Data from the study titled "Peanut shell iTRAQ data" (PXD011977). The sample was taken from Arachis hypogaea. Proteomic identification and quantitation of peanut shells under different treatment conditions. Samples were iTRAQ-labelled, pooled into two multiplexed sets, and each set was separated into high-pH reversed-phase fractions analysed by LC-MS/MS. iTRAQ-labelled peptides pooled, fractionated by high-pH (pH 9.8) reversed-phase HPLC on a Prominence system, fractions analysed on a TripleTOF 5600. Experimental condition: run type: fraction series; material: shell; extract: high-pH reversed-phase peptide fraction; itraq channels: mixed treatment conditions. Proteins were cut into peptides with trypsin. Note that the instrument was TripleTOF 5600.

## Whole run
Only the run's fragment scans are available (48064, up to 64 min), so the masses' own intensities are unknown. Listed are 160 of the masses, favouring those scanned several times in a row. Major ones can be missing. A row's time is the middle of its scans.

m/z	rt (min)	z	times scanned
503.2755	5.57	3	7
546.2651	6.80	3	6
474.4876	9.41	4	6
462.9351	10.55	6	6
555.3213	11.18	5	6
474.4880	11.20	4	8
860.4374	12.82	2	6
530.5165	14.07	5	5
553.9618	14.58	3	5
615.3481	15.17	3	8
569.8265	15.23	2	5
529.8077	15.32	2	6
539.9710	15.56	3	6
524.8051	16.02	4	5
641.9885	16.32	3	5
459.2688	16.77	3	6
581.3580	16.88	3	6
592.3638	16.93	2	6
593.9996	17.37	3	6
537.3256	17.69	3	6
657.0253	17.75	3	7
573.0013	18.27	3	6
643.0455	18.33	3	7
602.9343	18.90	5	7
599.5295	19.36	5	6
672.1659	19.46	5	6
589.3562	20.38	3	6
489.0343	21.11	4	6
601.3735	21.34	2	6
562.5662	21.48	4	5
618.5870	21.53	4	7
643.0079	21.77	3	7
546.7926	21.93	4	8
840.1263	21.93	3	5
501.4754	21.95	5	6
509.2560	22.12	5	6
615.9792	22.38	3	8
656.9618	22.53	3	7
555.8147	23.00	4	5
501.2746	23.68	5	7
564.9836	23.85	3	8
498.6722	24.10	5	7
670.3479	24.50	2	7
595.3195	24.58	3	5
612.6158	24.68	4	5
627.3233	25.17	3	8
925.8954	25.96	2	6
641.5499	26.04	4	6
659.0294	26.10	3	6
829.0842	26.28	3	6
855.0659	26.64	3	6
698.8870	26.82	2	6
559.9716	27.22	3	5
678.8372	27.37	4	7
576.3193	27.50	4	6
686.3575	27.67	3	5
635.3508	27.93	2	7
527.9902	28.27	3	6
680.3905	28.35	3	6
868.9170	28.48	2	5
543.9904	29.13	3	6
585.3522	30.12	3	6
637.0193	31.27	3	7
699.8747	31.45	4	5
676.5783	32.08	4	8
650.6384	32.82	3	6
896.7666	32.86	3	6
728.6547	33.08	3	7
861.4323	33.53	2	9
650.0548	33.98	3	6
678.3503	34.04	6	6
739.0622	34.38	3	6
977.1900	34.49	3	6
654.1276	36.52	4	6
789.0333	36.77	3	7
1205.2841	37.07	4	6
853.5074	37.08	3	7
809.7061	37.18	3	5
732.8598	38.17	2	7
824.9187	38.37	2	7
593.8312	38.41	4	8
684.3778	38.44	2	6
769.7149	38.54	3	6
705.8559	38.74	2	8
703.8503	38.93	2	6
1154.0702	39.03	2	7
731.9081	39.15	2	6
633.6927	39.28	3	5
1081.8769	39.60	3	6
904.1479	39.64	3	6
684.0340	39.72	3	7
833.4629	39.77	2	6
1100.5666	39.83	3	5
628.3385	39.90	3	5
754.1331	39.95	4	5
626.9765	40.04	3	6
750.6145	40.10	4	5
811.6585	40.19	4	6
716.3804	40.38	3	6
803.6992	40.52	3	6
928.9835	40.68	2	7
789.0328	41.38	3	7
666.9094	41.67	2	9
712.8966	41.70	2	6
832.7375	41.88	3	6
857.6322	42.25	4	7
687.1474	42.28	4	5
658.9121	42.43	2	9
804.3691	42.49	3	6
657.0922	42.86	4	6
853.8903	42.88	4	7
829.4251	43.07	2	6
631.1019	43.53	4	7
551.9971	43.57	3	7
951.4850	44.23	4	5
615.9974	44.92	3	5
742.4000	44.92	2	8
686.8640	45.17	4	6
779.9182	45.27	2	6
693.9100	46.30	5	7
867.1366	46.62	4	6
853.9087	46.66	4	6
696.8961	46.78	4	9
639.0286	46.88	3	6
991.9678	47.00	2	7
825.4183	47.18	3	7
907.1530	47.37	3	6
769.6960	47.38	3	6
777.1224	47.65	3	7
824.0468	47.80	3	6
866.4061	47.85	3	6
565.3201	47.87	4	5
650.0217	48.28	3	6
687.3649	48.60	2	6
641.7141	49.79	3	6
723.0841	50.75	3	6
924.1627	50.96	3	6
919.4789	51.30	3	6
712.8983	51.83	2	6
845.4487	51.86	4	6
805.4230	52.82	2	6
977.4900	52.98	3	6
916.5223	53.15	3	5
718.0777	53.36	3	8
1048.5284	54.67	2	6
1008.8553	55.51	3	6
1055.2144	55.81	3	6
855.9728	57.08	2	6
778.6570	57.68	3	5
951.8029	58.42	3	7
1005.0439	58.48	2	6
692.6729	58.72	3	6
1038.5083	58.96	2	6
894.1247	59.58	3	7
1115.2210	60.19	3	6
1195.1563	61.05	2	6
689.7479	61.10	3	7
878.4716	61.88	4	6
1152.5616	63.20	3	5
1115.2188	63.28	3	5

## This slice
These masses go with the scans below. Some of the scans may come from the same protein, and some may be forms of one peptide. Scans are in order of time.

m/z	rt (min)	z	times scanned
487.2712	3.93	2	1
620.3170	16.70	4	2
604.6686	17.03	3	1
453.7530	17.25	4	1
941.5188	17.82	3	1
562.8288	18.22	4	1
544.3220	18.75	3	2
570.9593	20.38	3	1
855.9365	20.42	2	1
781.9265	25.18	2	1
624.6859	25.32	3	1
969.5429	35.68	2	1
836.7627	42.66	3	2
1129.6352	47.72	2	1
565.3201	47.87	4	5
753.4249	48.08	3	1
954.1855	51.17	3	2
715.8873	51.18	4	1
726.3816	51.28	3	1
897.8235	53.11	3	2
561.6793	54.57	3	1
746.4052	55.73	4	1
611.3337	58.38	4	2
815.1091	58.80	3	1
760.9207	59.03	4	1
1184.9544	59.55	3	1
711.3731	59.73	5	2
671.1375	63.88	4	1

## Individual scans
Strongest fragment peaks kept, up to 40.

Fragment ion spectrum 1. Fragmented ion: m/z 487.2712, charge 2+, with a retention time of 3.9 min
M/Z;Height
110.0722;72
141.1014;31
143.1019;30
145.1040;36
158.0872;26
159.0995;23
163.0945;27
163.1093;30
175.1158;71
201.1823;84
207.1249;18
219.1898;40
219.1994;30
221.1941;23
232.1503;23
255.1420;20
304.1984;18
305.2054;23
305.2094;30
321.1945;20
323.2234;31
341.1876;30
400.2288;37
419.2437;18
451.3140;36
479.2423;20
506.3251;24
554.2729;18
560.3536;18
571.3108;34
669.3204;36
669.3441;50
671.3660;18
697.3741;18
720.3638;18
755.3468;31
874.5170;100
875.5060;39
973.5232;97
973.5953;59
Marked peaks: none made
Proposed sequence: unidentified

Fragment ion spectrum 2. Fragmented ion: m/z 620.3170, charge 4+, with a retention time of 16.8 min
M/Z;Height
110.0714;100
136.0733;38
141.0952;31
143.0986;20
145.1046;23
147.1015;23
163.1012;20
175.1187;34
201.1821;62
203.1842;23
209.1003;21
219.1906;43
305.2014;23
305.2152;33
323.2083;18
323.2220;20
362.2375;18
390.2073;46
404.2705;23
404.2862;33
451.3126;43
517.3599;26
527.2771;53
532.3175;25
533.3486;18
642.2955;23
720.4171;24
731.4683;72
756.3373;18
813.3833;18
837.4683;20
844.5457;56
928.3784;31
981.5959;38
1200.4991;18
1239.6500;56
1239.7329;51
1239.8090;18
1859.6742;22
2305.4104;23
Marked peaks: 175.1187 y1 +R | 390.2073 y4 +SGA | 527.2771 y5 +H | 642.2955 y6 +D | 756.3373 y7 +N | 404.2862 b1 +(itraq8)-V | 517.3599 b2 +I | 731.4683 b4 +VD | 844.5457 b5 +L | 981.5959 b6 +H | 110.0714 imm(H) | 305.2152 intact tag
Proposed sequence: (itraq8)-VIVDLHAVQGSQNGNDHSGAR - probable, 90%
Source protein: Uncharacterized protein (Ahy_A05g021729, A0A445CY69)

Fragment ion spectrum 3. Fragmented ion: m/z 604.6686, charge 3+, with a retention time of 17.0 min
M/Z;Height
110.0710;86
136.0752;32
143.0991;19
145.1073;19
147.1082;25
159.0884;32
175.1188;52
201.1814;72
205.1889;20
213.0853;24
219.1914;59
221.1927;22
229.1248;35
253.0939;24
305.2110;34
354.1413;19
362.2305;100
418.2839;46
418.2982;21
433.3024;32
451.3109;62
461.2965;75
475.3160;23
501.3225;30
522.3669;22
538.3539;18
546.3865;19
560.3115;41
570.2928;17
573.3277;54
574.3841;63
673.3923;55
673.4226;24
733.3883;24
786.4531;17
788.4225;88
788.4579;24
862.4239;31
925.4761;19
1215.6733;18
Marked peaks: 175.1188 y1 +R | 560.3115 y6 | 673.3923 y7 +L | 788.4225 y8 +D | 925.4761 y9 +H | 362.2305 b1 +(itraq8)-G | 461.2965 b2 +V | 574.3841 b3 +L | 786.4531 b5 +PD | 570.2928 b8^2+ +THD | 229.1248 y2-NH3 | 433.3024 a2 | 546.3865 a3 | 213.0853 internal PD | 110.0710 imm(H) | 305.2110 intact tag
Proposed sequence: (itraq8)-GVLPDTHDLAATAAR - confident, 99%
Source protein: 2-hydroxyacyl-CoA lyase (Ahy_B05g074426, A0A444YYV3)

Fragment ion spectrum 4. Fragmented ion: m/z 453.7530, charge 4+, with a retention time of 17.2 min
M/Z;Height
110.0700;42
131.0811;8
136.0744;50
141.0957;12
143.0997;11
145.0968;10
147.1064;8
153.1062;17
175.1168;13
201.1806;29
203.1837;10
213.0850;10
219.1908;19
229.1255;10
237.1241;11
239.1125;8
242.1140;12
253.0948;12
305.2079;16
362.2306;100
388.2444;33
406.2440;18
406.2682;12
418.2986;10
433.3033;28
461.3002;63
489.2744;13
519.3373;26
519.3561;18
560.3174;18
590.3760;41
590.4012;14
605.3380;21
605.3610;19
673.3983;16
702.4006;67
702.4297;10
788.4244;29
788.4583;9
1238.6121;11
Same neutral mass as scan 3, in a different charge state and at about the same time. Shared peaks include that scan's b1, b2, y1, y6, y7 and y8.
Marked peaks: 175.1168 y1 +R | 489.2744 y5 | 560.3174 y6 +A | 673.3983 y7 +L | 788.4244 y8 +D | 1238.6121 y12 | 362.2306 b1 +(itraq8)-G | 461.3002 b2 +V | 229.1255 y2-NH3 | 433.3033 a2 | 110.0700 imm(H)
Proposed sequence: (itraq8)-GVLPDTHDLAATAAR - confident, 99%
Source protein: 2-hydroxyacyl-CoA lyase (Ahy_B05g074426, A0A444YYV3)

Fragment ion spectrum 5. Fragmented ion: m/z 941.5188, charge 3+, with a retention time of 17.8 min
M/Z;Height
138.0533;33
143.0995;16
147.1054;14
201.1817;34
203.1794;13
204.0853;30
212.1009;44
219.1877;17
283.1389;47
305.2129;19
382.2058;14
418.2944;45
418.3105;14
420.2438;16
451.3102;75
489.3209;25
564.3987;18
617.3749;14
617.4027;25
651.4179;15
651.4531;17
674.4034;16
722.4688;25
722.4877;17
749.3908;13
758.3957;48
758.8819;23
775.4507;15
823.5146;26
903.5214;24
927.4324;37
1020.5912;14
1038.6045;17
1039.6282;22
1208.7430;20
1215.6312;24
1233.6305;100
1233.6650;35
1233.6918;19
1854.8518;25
Marked peaks: 451.3102 y1 +K(itraq8) | 564.3987 y2 +I | 722.4688 y4 +AS | 823.5146 y5 +T | 1038.6045 y7 +SQ | 418.2944 b1 +(itraq8)-I | 674.4034 b4 +AQG | 775.4507 b5 +T | 903.5214 b6 +Q | 1233.6305 b9 +NTD | 1020.5912 y7-H2O | 1215.6312 b9-H2O | 283.1389 internal PNA | 382.2058 internal PNAV | 305.2129 intact tag
Proposed sequence: (itraq8)-IAQGTQNTDPNAVAVSQTASIK(itraq8) - confident, 99%
Source protein: SEC7 domain-containing protein (Ahy_B04g068880, A0A444ZAW5)

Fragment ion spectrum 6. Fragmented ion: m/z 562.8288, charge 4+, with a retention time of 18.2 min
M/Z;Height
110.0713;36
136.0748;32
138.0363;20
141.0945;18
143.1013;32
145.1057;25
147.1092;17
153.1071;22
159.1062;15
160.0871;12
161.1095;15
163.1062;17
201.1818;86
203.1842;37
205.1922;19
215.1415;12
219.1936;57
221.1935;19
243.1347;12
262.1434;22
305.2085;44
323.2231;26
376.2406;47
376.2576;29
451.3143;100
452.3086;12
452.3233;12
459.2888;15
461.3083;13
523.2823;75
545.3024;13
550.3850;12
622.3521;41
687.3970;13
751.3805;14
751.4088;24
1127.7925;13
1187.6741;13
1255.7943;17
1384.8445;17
Marked peaks: 451.3143 y1 +K(itraq8) | 1255.7943 y6 | 1384.8445 y7 +E | 523.2823 b2 +(itraq8)-AM(ox) | 622.3521 b3 +V | 751.4088 b4 +E | 459.2888 b2-CH4SO | 687.3970 b4-CH4SO
Proposed sequence: (itraq8)-AM(ox)VELEGAPFK(itraq8)K(itraq8) - confident, 99%
Source protein: Phosphofructokinase domain-containing protein (Ahy_B01g056073, A0A445AXV1)

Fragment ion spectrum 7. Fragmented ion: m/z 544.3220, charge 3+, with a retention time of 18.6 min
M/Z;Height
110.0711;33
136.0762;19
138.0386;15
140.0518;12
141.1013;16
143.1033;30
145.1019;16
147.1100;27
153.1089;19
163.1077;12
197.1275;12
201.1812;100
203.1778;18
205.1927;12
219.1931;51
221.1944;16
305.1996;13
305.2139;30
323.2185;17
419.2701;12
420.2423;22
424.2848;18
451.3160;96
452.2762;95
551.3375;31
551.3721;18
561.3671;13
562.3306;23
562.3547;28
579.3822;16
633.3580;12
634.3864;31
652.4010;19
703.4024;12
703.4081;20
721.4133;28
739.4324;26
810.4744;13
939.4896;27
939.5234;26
Marked peaks: 451.3160 y1 +K(itraq8) | 579.3822 y2 +Q | 452.2762 b1 +(itraq8)-F | 652.4010 b3 +VT | 739.4324 b4 +S | 810.4744 b5 +A | 939.5234 b6 +E | 561.3671 y2-H2O | 562.3547 y2-NH3 | 634.3864 b3-H2O | 721.4133 b4-H2O | 424.2848 a1 | 305.2139 intact tag
Proposed sequence: (itraq8)-FVTSAEIQK(itraq8) - confident, 99%
Source protein: Ubiquitin thioesterase (Ahy_A10g050997, A0A445BB38)

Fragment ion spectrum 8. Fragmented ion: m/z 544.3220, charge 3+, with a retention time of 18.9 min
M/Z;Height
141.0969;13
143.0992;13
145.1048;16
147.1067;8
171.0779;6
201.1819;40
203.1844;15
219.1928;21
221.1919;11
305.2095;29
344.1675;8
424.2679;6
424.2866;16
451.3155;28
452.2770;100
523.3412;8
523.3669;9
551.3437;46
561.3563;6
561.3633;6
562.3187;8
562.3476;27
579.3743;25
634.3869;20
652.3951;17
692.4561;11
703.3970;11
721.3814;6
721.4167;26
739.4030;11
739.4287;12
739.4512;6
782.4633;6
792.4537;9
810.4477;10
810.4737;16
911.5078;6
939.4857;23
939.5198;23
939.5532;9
The same precursor as scan 7 and at about the same time. Recurring here: scan 7's b1, b3, b4, b5, b6, y1 and y2.
Marked peaks: 451.3155 y1 +K(itraq8) | 579.3743 y2 +Q | 692.4561 y3 +I | 452.2770 b1 +(itraq8)-F | 551.3437 b2 +V | 652.3951 b3 +T | 739.4287 b4 +S | 810.4737 b5 +A | 939.5198 b6 +E | 561.3633 y2-H2O | 562.3476 y2-NH3 | 634.3869 b3-H2O | 721.4167 b4-H2O | 792.4537 b5-H2O | 424.2866 a1 | 782.4633 a5 | 911.5078 a6 | 305.2095 intact tag
Proposed sequence: (itraq8)-FVTSAEIQK(itraq8) - confident, 99%
Source protein: Ubiquitin thioesterase (Ahy_A10g050997, A0A445BB38)

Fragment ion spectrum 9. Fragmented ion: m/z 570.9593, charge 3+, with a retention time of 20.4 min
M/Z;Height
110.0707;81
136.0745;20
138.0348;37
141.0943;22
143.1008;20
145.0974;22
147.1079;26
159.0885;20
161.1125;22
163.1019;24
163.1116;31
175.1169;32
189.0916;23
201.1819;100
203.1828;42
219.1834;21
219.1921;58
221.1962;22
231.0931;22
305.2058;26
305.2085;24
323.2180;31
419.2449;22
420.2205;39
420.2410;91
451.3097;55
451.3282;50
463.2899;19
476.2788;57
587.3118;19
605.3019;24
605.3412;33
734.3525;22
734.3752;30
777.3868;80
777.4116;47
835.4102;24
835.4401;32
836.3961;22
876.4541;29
Marked peaks: 175.1169 y1 +R | 476.2788 y4 +TVT | 835.4102 y7 +TEE | 420.2410 b1 +(itraq8)-D | 777.3868 b4 +IED | 876.4541 b5 +V | 587.3118 y5-H2O | 305.2085 intact tag
Proposed sequence: (itraq8)-DIEDVTEETVTR - confident, 99%
Source protein: Terpene cyclase/mutase family member (Ahy_B10g102393, A0A444X1S1)

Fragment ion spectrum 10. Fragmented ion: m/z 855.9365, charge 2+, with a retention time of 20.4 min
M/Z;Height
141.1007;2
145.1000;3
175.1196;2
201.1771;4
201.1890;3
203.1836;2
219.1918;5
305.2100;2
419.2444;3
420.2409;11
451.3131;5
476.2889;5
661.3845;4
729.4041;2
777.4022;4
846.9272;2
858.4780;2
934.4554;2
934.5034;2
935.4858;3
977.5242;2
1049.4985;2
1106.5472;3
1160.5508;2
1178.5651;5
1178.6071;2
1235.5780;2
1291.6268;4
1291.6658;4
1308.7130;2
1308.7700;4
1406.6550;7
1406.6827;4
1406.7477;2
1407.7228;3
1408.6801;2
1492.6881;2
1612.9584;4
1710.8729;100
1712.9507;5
Same neutral mass as scan 9, at another charge and at about the same time. Recurring here: scan 9's b1, b4, y1 and y4.
Marked peaks: 175.1196 y1 +R | 476.2889 y4 +TVT | 1049.4985 y9 | 1178.5651 y10 +E | 1291.6268 y11 +I | 420.2409 b1 +(itraq8)-D | 777.4022 b4 +IED | 977.5242 b6 +VT | 1106.5472 b7 +E | 1235.5780 b8 +E | 1160.5508 y10-H2O | 846.9272 prec-H2O^2+ | 1710.8729 prec
Proposed sequence: (itraq8)-DIEDVTEETVTR - confident, 99%
Source protein: Terpene cyclase/mutase family member (Ahy_B10g102393, A0A444X1S1)

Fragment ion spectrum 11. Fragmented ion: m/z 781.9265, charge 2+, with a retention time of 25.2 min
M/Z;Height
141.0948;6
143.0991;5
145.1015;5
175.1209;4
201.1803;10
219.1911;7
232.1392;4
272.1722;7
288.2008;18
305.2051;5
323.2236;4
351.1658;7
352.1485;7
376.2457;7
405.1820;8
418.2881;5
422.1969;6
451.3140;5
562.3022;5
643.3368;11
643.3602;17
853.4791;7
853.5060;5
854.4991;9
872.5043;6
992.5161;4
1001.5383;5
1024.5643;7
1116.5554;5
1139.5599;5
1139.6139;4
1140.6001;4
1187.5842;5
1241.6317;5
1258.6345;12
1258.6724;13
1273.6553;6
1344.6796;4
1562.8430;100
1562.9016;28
Marked peaks: 175.1209 y1 +R | 272.1722 y2 +P | 872.5043 y8 | 1001.5383 y9 +E | 1116.5554 y10 +D | 376.2457 b1 +(itraq8)-A | 992.5161 b7 | 854.4991 y8-H2O | 1273.6553 b10-H2O
Proposed sequence: (itraq8)-AADEMIGVSIPR - probable, 90%
Source protein: Protein TIME FOR COFFEE (Ahy_A09g042340, A0A445BFM0)

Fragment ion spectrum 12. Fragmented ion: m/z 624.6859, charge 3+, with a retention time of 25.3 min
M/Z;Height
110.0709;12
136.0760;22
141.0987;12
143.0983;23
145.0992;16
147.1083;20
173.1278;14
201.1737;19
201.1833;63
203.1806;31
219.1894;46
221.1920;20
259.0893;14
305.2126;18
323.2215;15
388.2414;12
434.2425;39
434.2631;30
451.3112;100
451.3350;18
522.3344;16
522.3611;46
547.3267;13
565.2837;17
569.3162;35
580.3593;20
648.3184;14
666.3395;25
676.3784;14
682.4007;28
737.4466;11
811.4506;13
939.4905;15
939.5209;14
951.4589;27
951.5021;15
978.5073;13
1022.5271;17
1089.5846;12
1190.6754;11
Marked peaks: 451.3112 y1 +K(itraq8) | 522.3611 y2 +A | 737.4466 y4 +SQ | 434.2631 b1 +(itraq8)-E | 666.3395 b3 +MT | 951.4589 b6 +LGD | 1022.5271 b7 +A | 305.2126 intact tag
Proposed sequence: (itraq8)-EMTLGDALSQAK(itraq8) - confident, 99%
Source protein: SEC7 domain-containing protein (Ahy_B04g068880, A0A444ZAW5)

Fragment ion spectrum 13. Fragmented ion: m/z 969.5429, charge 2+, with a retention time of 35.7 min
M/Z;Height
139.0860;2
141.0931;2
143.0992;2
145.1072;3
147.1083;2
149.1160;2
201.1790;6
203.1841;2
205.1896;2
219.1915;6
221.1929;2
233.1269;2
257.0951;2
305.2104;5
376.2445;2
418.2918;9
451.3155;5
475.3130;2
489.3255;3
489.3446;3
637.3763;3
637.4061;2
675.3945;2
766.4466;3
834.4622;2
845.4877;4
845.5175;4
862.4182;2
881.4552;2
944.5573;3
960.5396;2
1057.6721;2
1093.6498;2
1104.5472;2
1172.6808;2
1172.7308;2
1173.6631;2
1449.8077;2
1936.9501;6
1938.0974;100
Marked peaks: 451.3155 y1 +K(itraq8) | 637.4061 y2 +W | 766.4466 y3 +E | 881.4552 y4 +D | 1449.8077 y10 | 418.2918 b1 +(itraq8)-L | 489.3255 b2 +A | 675.3945 b4 +GE | 845.5175 b6 +GL | 944.5573 b7 +V | 1057.6721 b8 +I | 1172.6808 b9 +D | 960.5396 prec-H2O^2+ | 1938.0974 prec | 305.2104 intact tag
Proposed sequence: (itraq8)-LAGEGLVIDEWK(itraq8) - probable, 90%
Source protein: MSP domain-containing protein (Ahy_B08g093593, A0A444Y6P3)

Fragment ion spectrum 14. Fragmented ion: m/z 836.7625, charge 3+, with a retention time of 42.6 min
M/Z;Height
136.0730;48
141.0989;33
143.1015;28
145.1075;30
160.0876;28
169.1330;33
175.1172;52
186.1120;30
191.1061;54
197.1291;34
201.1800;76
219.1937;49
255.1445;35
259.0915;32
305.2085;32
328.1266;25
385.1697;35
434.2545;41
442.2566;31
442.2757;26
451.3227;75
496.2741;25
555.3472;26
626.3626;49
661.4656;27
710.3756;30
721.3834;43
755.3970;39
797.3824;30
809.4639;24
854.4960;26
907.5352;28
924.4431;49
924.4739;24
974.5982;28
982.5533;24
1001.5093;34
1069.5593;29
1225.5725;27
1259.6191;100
Marked peaks: 175.1172 y1 +R | 626.3626 y6 | 755.3970 y7 +E | 1069.5593 y11 | 710.3756 b3 +(itraq8)-FEE | 924.4739 b5 +VD | 1225.5725 b8 +VSD | 255.1445 y2-NH3
Proposed sequence: (itraq8)-FEEVDVSDLTSGAVESGPLPR - probable, 85%
Source protein: DExH-box ATP-dependent RNA helicase DExH11 (Ahy_B01g051890, A0A445AN84)

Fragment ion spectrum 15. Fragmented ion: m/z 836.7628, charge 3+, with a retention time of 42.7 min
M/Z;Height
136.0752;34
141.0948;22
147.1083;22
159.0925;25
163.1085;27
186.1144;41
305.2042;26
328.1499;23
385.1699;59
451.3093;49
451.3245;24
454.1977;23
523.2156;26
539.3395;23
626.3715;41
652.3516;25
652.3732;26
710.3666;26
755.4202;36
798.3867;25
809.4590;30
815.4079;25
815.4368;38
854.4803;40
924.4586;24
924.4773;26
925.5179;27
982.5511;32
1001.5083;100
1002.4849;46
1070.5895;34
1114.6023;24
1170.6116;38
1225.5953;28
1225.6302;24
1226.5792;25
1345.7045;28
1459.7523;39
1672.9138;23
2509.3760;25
Same precursor as scan 14 and at about the same time. Shared peaks include scan 14's b3, b5, b8 and y6.
Marked peaks: 539.3395 y5 | 626.3715 y6 +S | 755.4202 y7 +E | 854.4803 y8 +V | 925.5179 y9 +A | 982.5511 y10 +G | 1170.6116 y12 +TS | 710.3666 b3 +(itraq8)-FEE | 924.4586 b5 +VD | 1225.5953 b8 +VSD
Proposed sequence: (itraq8)-FEEVDVSDLTSGAVESGPLPR - probable, 90%
Source protein: DExH-box ATP-dependent RNA helicase DExH11 (Ahy_B01g051890, A0A445AN84)

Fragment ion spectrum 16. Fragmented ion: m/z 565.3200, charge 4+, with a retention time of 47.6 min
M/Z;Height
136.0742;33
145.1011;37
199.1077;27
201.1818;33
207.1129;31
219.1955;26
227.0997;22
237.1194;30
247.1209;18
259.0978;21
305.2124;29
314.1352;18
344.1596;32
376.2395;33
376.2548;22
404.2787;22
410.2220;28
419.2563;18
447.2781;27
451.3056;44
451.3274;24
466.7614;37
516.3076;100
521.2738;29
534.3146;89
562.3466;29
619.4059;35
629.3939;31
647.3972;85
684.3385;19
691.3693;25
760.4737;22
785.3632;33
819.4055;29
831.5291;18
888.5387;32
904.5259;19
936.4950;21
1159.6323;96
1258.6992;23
Marked peaks: 451.3056 y1 +K(itraq8) | 936.4950 y5 | 376.2548 b1 +(itraq8)-A | 447.2781 b2 +A | 534.3146 b3 +S | 647.3972 b4 +I | 760.4737 b5 +L | 831.5291 b6 +A | 888.5387 b7 +G | 562.3466 y2-NH3 | 516.3076 b3-H2O | 629.3939 b4-H2O | 619.4059 a4 | 305.2124 intact tag
Proposed sequence: (itraq8)-AASILAGLSFSPEMQK(itraq8) - confident, 99%
Source protein: ABC transporter domain-containing protein (Ahy_A09g046760, A0A445BQQ8)

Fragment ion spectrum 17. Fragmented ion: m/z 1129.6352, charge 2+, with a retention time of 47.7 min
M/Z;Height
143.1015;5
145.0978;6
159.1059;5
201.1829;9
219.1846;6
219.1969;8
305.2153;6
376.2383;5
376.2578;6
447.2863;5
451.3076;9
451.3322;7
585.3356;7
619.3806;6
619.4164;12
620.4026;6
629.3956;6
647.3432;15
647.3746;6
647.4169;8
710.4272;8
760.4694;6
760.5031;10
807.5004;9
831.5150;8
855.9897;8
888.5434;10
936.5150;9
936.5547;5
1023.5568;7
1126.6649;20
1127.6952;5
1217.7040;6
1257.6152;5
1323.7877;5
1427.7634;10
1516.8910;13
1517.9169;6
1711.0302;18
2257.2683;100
The same neutral mass as scan 16, in a different charge state and at about the same time. Recurring here: that scan's b2, b6, b7 and y5.
Marked peaks: 710.4272 y3 +MQK(itraq8) | 936.5150 y5 +PE | 1023.5568 y6 +S | 1427.7634 y10 | 447.2863 b2 +(itraq8)-AA | 831.5150 b6 | 888.5434 b7 +G | 629.3956 b4-H2O | 1217.7040 b10-H2O | 305.2153 intact tag
Proposed sequence: (itraq8)-AASILAGLSFSPEMQK(itraq8) - probable, 90%
Source protein: ABC transporter domain-containing protein (Ahy_A09g046760, A0A445BQQ8)

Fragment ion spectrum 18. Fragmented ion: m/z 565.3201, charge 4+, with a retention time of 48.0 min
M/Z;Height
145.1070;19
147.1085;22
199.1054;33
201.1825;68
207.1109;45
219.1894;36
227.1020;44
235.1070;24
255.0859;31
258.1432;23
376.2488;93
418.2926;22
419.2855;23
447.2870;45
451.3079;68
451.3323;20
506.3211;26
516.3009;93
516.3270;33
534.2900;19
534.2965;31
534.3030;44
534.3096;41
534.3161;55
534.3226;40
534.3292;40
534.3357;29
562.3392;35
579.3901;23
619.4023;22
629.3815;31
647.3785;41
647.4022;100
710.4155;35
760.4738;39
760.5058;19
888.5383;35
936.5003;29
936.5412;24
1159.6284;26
The same precursor as scan 16 and at about the same time. Recurring here: scan 16's b1, b2, b3, b4, b5, b7 and y5.
Marked peaks: 710.4155 y3 +MQK(itraq8) | 936.5003 y5 +PE | 376.2488 b1 +(itraq8)-A | 447.2870 b2 +A | 534.3161 b3 +S | 647.4022 b4 +I | 760.4738 b5 +L | 888.5383 b7 +AG | 562.3392 y2-NH3 | 516.3009 b3-H2O | 629.3815 b4-H2O | 419.2855 a2 | 506.3211 a3 | 619.4023 a4 | 199.1054 internal PE-CO | 207.1109 internal SF-CO | 227.1020 internal PE | 235.1070 internal SF | 258.1432 internal GLS
Proposed sequence: (itraq8)-AASILAGLSFSPEMQK(itraq8) - confident, 99%
Source protein: ABC transporter domain-containing protein (Ahy_A09g046760, A0A445BQQ8)

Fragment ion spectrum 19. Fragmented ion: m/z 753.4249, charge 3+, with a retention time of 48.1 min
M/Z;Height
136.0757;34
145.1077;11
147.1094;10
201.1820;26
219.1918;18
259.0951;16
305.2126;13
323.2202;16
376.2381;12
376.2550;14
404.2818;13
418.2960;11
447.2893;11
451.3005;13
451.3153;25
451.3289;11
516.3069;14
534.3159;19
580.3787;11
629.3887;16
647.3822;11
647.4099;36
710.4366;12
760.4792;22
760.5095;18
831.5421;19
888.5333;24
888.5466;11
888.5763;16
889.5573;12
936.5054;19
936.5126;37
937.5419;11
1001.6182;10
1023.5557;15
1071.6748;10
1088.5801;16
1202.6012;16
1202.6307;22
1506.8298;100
Same neutral mass as scan 18, at another charge and at about the same time. Recurring here: scan 18's b1, b2, b3, b4, b5, b7 and y5.
Marked peaks: 451.3153 y1 +K(itraq8) | 936.5126 y5 | 1023.5557 y6 +S | 376.2550 b1 +(itraq8)-A | 447.2893 b2 +A | 534.3159 b3 +S | 647.4099 b4 +I | 760.4792 b5 +L | 888.5466 b7 +AG | 1001.6182 b8 +L | 516.3069 b3-H2O | 629.3887 b4-H2O | 305.2126 intact tag | 889.5573 b7 isotope
Proposed sequence: (itraq8)-AASILAGLSFSPEMQK(itraq8) - confident, 99%
Source protein: ABC transporter domain-containing protein (Ahy_A09g046760, A0A445BQQ8)

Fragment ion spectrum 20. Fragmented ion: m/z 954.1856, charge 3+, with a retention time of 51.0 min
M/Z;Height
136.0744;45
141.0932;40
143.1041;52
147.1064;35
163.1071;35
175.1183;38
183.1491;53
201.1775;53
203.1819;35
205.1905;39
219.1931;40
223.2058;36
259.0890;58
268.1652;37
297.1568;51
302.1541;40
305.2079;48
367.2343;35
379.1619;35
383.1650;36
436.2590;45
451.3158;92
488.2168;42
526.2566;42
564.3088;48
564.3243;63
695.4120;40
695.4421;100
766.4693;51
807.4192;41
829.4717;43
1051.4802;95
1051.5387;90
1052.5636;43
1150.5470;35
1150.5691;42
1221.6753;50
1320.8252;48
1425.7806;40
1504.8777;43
Marked peaks: 451.3158 y1 +K(itraq8) | 695.4421 y3 +PF | 766.4693 y4 +A | 436.2590 b1 +(itraq8)-M | 564.3088 b3 +AG | 1051.5387 b7 | 1150.5691 b8 +V | 268.1652 internal PIG | 367.2343 internal PIGV
Proposed sequence: (itraq8)-MAGPFQDVAFATPIGVTSAPFK(itraq8) - probable, 90%
Source protein: Peptidyl-prolyl cis-trans isomerase (Ahy_A08g041302, A0A445C2A3)

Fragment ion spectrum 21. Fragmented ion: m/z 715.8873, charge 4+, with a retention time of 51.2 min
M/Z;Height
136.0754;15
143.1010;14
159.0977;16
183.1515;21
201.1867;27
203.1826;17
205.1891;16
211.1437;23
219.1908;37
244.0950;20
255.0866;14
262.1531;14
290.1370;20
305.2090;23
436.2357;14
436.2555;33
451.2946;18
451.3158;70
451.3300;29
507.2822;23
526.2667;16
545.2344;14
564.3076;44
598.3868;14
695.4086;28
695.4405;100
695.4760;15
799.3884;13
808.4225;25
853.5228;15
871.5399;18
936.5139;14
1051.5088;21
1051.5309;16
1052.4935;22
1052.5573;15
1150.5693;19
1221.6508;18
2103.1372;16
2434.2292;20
The same neutral mass as scan 20, at another charge and at about the same time. The peaks in common include that scan's b1, b3, b8, y1 and y3.
Marked peaks: 451.3158 y1 +K(itraq8) | 598.3868 y2 +F | 695.4405 y3 +P | 853.5228 y5 +SA | 436.2555 b1 +(itraq8)-M | 507.2822 b2 +A | 564.3076 b3 +G | 808.4225 b5 +PF | 1051.5088 b7 +QD | 1150.5693 b8 +V | 305.2090 intact tag
Proposed sequence: (itraq8)-MAGPFQDVAFATPIGVTSAPFK(itraq8) - probable, 90%
Source protein: Peptidyl-prolyl cis-trans isomerase (Ahy_A08g041302, A0A445C2A3)

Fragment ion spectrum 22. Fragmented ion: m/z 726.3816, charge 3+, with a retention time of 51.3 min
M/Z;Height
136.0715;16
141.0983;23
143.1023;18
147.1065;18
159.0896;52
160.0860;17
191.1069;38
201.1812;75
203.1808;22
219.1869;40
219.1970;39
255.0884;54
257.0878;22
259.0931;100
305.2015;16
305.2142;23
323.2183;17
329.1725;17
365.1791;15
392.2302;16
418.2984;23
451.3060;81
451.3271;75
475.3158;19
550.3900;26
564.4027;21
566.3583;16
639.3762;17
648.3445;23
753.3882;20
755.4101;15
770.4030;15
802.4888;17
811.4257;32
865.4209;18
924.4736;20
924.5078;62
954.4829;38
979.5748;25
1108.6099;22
Marked peaks: 451.3271 y1 +K(itraq8) | 639.3762 y3 +GM | 954.4829 y6 +AED | 418.2984 b1 +(itraq8)-L | 648.3445 b3 +N(deam)D | 811.4257 b4 +Y | 924.5078 b5 +L | 159.0896 imm(W) | 305.2142 intact tag
Proposed sequence: (itraq8)-LN(deam)DYLWIAEDGMK(itraq8) - probable, 95%
Source protein: Terpene cyclase/mutase family member (Ahy_B10g102393, A0A444X1S1)

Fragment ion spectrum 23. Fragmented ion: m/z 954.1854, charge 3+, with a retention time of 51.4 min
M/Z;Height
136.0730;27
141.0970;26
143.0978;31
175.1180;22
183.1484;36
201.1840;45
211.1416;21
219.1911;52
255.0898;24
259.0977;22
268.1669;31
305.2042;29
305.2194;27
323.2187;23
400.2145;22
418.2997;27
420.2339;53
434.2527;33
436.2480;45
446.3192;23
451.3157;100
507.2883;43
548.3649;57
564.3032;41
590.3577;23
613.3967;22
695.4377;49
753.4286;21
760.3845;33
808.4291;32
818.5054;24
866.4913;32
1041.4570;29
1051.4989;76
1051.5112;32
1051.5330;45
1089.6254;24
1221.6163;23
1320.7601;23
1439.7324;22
Same precursor as scan 20 and at about the same time. Shared peaks include that scan's b1, b3, y1 and y3.
Marked peaks: 451.3157 y1 +K(itraq8) | 695.4377 y3 +PF | 1320.7601 y10 | 436.2480 b1 +(itraq8)-M | 507.2883 b2 +A | 564.3032 b3 +G | 808.4291 b5 +PF | 1051.5112 b7 +QD | 1221.6163 b9 +VA | 1439.7324 b11 +FA
Proposed sequence: (itraq8)-MAGPFQDVAFATPIGVTSAPFK(itraq8) - probable, 90%
Source protein: Peptidyl-prolyl cis-trans isomerase (Ahy_A08g041302, A0A445C2A3)

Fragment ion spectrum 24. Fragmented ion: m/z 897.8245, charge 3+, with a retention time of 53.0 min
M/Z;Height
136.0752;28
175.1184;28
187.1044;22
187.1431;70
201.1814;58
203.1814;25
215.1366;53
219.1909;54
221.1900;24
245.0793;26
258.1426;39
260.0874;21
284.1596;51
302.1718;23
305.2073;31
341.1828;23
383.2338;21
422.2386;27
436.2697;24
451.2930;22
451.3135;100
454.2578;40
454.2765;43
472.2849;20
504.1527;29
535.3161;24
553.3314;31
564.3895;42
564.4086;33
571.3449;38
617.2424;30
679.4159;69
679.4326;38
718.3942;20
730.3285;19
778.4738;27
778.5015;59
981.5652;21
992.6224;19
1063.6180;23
Marked peaks: 451.3135 y1 +K(itraq8) | 564.4086 y2 +L | 679.4326 y3 +D | 778.5015 y4 +V | 215.1366 b2 +TL | 302.1718 b3 +S | 472.2849 b5 +VA | 571.3449 b6 +V | 284.1596 b3-H2O | 383.2338 b4-H2O | 454.2578 b5-H2O | 553.3314 b6-H2O | 187.1431 a2
Proposed sequence: TLSVAVTNDNGDITTIAQVVDLK(itraq8) - probable, 90%
Source protein: Galactose-binding lectin (P02872)

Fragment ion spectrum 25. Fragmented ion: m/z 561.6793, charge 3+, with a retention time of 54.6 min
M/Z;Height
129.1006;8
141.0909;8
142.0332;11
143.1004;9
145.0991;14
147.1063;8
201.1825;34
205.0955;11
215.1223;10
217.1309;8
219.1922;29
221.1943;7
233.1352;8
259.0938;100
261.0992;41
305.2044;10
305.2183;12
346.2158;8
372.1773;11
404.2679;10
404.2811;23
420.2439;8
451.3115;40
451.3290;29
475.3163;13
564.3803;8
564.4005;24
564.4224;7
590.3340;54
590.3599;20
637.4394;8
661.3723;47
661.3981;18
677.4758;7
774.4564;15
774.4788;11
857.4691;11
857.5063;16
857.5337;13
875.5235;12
Marked peaks: 451.3115 y1 +K(itraq8) | 564.4005 y2 +L | 677.4758 y3 +L | 404.2811 b1 +(itraq8)-V | 475.3163 b2 +A | 590.3340 b3 +D | 661.3723 b4 +A | 774.4564 b5 +L | 875.5235 b6 +T | 857.5063 b6-H2O
Proposed sequence: (itraq8)-VADALTMLLK(itraq8) - confident, 99%
Source protein: Patellin-6 (Ahy_A02g006524, A0A445EAN9)

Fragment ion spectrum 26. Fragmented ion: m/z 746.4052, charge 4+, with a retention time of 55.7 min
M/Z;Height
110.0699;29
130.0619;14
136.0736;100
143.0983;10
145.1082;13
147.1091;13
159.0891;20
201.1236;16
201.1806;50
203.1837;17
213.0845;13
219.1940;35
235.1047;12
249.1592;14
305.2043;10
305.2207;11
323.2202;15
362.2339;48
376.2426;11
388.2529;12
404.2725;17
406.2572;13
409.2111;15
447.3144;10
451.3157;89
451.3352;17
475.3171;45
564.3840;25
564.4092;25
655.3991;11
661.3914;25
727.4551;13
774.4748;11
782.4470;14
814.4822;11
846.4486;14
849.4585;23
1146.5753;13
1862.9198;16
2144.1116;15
Marked peaks: none made
Proposed sequence: none found

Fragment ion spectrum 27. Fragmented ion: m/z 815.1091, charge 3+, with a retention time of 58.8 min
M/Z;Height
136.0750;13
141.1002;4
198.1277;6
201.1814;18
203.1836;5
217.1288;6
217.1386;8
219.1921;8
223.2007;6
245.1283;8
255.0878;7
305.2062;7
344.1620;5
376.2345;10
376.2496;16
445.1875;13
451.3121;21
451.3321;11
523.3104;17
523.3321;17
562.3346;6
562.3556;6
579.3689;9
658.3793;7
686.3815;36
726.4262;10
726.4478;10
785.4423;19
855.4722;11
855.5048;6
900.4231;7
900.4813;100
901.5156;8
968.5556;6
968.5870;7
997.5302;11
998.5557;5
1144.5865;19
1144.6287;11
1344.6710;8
Marked peaks: 451.3121 y1 +K(itraq8) | 579.3689 y2 +Q | 726.4478 y3 +F | 855.4722 y4 +E | 968.5870 y5 +L | 376.2496 b1 +(itraq8)-A | 523.3104 b2 +F | 686.3815 b3 +Y | 785.4423 b4 +V | 900.4813 b5 +D | 997.5302 b6 +P | 1144.5865 b7 +F | 562.3556 y2-NH3 | 1344.6710 b9-H2O | 658.3793 a3 | 245.1283 internal PF | 136.0750 imm(Y)
Proposed sequence: (itraq8)-AFYVDPFMSLLEFQK(itraq8) - confident, 99%
Source protein: O-methyltransferase domain-containing protein (Ahy_A10g048463, A0A445B5B1)

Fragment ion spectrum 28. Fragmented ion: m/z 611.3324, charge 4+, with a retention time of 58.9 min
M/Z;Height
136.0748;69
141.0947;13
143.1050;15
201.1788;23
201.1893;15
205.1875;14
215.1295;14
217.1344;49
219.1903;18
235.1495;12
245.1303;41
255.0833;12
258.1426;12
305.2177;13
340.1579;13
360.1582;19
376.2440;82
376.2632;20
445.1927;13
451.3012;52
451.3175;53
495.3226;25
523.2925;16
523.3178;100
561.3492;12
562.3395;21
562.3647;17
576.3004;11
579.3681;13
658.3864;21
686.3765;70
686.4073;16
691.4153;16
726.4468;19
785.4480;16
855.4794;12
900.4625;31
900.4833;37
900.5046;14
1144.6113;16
Marked peaks: none made
Proposed sequence: unidentified

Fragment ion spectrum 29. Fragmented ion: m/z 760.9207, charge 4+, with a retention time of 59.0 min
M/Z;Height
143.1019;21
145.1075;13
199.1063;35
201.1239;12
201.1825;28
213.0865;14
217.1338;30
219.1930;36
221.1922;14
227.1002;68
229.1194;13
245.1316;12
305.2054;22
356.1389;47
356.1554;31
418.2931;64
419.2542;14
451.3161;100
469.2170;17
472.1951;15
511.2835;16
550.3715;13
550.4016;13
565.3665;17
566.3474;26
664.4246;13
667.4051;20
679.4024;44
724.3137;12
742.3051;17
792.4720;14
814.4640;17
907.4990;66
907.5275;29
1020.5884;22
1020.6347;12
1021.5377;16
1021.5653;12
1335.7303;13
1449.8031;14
Marked peaks: 451.3161 y1 +K(itraq8) | 664.4246 y3 +NV | 1021.5653 y6 +PEM | 511.2835 y6^2+ | 418.2931 b1 +(itraq8)-I | 565.3665 b2 +F | 679.4024 b3 +N | 907.5275 b5 +LD | 1020.5884 b6 +L | 1335.7303 b9 +SNN | 907.4990 y5-NH3
Proposed sequence: (itraq8)-IFNLDLSNNLLVDPFPEMNVK(itraq8) - probable, 90%
Source protein: Uncharacterized protein (Ahy_A05g021729, A0A445CY69)

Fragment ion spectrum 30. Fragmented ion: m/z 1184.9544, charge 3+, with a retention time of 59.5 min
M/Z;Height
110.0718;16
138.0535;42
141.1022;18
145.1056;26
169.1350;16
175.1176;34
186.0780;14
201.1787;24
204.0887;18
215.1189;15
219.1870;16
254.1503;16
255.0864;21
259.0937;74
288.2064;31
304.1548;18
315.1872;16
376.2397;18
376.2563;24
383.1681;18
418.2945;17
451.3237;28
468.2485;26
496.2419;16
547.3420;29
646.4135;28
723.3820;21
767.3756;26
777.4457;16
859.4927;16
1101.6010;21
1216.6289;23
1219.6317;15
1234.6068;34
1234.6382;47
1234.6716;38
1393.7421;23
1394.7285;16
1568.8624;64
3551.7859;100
Marked peaks: 175.1176 y1 +R | 288.2064 y2 +L | 859.4927 y7 | 1101.6010 y9 +LE | 1216.6289 y10 +D | 1568.8624 y13 +PVR | 1393.7421 y24^2+ | 376.2563 b1 +(itraq8)-A | 767.3756 b4 +FED | 110.0718 imm(H)
Proposed sequence: (itraq8)-AFEDPDIIHVDDVVDPVRDLEVITEELR - probable, 90%
Source protein: Obg-like ATPase 1 (Ahy_B04g069871, A0A444ZDX5)

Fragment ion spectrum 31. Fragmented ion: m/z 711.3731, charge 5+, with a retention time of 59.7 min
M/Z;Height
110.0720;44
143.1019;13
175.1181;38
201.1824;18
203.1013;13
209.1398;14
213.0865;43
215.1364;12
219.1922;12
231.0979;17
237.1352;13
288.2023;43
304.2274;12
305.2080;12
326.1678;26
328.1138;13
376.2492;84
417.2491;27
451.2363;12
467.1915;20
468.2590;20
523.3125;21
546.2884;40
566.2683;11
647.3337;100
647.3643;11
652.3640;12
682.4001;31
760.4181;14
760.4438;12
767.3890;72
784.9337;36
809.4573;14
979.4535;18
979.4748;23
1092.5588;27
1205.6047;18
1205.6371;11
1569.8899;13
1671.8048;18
The same neutral mass as scan 30, in a different charge state and at about the same time. Shared peaks include scan 30's b1, b4, y1 and y2.
Marked peaks: 175.1181 y1 +R | 288.2023 y2 +L | 417.2491 y3 +E | 546.2884 y4 +E | 647.3337 y5 +T | 760.4181 y6 +I | 784.9337 y13^2+ | 376.2492 b1 +(itraq8)-A | 523.3125 b2 +F | 652.3640 b3 +E | 767.3890 b4 +D | 979.4748 b6 +PD | 1092.5588 b7 +I | 1205.6371 b8 +I | 1671.8048 b12 | 203.1013 internal TE-CO | 209.1398 internal HV-CO | 213.0865 internal DP | 231.0979 internal TE | 237.1352 internal HV | 326.1678 internal PDI | 328.1138 internal DPD | 467.1915 internal HVDD | 468.2590 internal DPVR | 110.0720 imm(H)
Proposed sequence: (itraq8)-AFEDPDIIHVDDVVDPVRDLEVITEELR - confident, 99%
Source protein: Obg-like ATPase 1 (Ahy_B04g069871, A0A444ZDX5)

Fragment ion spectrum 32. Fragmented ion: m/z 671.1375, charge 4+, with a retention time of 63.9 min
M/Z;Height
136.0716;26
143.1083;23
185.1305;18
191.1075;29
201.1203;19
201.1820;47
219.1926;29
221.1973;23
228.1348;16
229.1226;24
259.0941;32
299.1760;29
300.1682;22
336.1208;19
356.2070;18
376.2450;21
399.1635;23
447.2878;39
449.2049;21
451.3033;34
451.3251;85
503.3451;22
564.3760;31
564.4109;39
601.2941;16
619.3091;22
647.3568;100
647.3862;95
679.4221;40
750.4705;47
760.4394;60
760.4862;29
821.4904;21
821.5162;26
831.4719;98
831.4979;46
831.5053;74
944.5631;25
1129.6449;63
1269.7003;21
Marked peaks: 451.3251 y1 +K(itraq8) | 564.4109 y2 +L | 679.4221 y3 +D | 750.4705 y4 +A | 821.5162 y5 +A | 1269.7003 y9 | 376.2450 b1 +(itraq8)-A | 447.2878 b2 +A | 647.3568 b4 +AE | 760.4394 b5 +L | 831.4979 b6 +A | 944.5631 b7 +I | 1129.6449 b9 +NA | 185.1305 internal LA | 228.1348 internal IN | 336.1208 internal GYD | 449.2049 internal LGYD
Proposed sequence: (itraq8)-AAAELAINAIGLGYDLAADLK(itraq8) - confident, 99%
Source protein: MACPF domain-containing protein (Ahy_B03g063803, A0A444ZYH4)

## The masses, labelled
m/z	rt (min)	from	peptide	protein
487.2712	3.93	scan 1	unknown	-
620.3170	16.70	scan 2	(itraq8)-VIVDLHAVQGSQNGNDHSGAR	Uncharacterized protein (A0A445CY69)
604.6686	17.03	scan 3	(itraq8)-GVLPDTHDLAATAAR	2-hydroxyacyl-CoA lyase (A0A444YYV3)
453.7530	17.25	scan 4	(itraq8)-GVLPDTHDLAATAAR	2-hydroxyacyl-CoA lyase (A0A444YYV3)
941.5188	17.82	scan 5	(itraq8)-IAQGTQNTDPNAVAVSQTASIK(itraq8)	SEC7 domain-containing protein (A0A444ZAW5)
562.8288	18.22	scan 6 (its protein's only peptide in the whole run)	(itraq8)-AM(ox)VELEGAPFK(itraq8)K(itraq8)	Phosphofructokinase domain-containing protein (A0A445AXV1) (rests on one peptide)
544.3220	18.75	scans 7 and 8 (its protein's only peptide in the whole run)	(itraq8)-FVTSAEIQK(itraq8)	Ubiquitin thioesterase (A0A445BB38) (rests on one peptide)
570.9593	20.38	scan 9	(itraq8)-DIEDVTEETVTR	Terpene cyclase/mutase family member (A0A444X1S1)
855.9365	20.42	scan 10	(itraq8)-DIEDVTEETVTR	Terpene cyclase/mutase family member (A0A444X1S1)
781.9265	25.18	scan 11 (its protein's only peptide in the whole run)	(itraq8)-AADEMIGVSIPR	Protein TIME FOR COFFEE (A0A445BFM0) (rests on one peptide)
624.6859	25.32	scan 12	(itraq8)-EMTLGDALSQAK(itraq8)	SEC7 domain-containing protein (A0A444ZAW5)
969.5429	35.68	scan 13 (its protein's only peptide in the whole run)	(itraq8)-LAGEGLVIDEWK(itraq8)	MSP domain-containing protein (A0A444Y6P3) (rests on one peptide)
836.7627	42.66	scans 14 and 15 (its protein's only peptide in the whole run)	(itraq8)-FEEVDVSDLTSGAVESGPLPR	DExH-box ATP-dependent RNA helicase DExH11 (A0A445AN84) (rests on one peptide)
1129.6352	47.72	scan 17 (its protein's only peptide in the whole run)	(itraq8)-AASILAGLSFSPEMQK(itraq8)	ABC transporter domain-containing protein (A0A445BQQ8) (rests on one peptide)
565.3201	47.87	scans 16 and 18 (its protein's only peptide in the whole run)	(itraq8)-AASILAGLSFSPEMQK(itraq8)	ABC transporter domain-containing protein (A0A445BQQ8) (rests on one peptide)
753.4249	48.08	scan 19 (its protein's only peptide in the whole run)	(itraq8)-AASILAGLSFSPEMQK(itraq8)	ABC transporter domain-containing protein (A0A445BQQ8) (rests on one peptide)
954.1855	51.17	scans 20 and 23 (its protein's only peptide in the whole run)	(itraq8)-MAGPFQDVAFATPIGVTSAPFK(itraq8)	Peptidyl-prolyl cis-trans isomerase (A0A445C2A3) (rests on one peptide)
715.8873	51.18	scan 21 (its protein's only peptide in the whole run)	(itraq8)-MAGPFQDVAFATPIGVTSAPFK(itraq8)	Peptidyl-prolyl cis-trans isomerase (A0A445C2A3) (rests on one peptide)
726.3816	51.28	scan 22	(itraq8)-LN(deam)DYLWIAEDGMK(itraq8)	Terpene cyclase/mutase family member (A0A444X1S1)
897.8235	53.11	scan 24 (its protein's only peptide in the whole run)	TLSVAVTNDNGDITTIAQVVDLK(itraq8)	Galactose-binding lectin (P02872) (rests on one peptide)
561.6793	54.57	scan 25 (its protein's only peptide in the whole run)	(itraq8)-VADALTMLLK(itraq8)	Patellin-6 (A0A445EAN9) (rests on one peptide)
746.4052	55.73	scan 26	unknown	-
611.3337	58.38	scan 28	unknown	-
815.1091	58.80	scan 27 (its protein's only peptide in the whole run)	(itraq8)-AFYVDPFMSLLEFQK(itraq8)	O-methyltransferase domain-containing protein (A0A445B5B1) (rests on one peptide)
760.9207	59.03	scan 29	(itraq8)-IFNLDLSNNLLVDPFPEMNVK(itraq8)	Uncharacterized protein (A0A445CY69)
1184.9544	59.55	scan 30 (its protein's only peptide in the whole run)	(itraq8)-AFEDPDIIHVDDVVDPVRDLEVITEELR	Obg-like ATPase 1 (A0A444ZDX5) (rests on one peptide)
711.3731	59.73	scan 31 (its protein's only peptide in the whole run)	(itraq8)-AFEDPDIIHVDDVVDPVRDLEVITEELR	Obg-like ATPase 1 (A0A444ZDX5) (rests on one peptide)
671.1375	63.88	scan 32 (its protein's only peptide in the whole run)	(itraq8)-AAAELAINAIGLGYDLAADLK(itraq8)	MACPF domain-containing protein (A0A444ZYH4) (rests on one peptide)

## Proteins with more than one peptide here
- Scans 2 and 29: 2 peptides of Uncharacterized protein (Ahy_A05g021729, A0A445CY69). These scans cover residues 301-321 and 753-773 of its 971 residues.
- Scans 5 and 12: 2 peptides of SEC7 domain-containing protein (Ahy_B04g068880, A0A444ZAW5). These scans cover residues 272-283 and 497-518 of its 1757 residues.
- Scans 9, 10 and 22: 2 peptides of Terpene cyclase/mutase family member (Ahy_B10g102393, A0A444X1S1). These scans cover residues 163-174 and 473-485 of its 836 residues.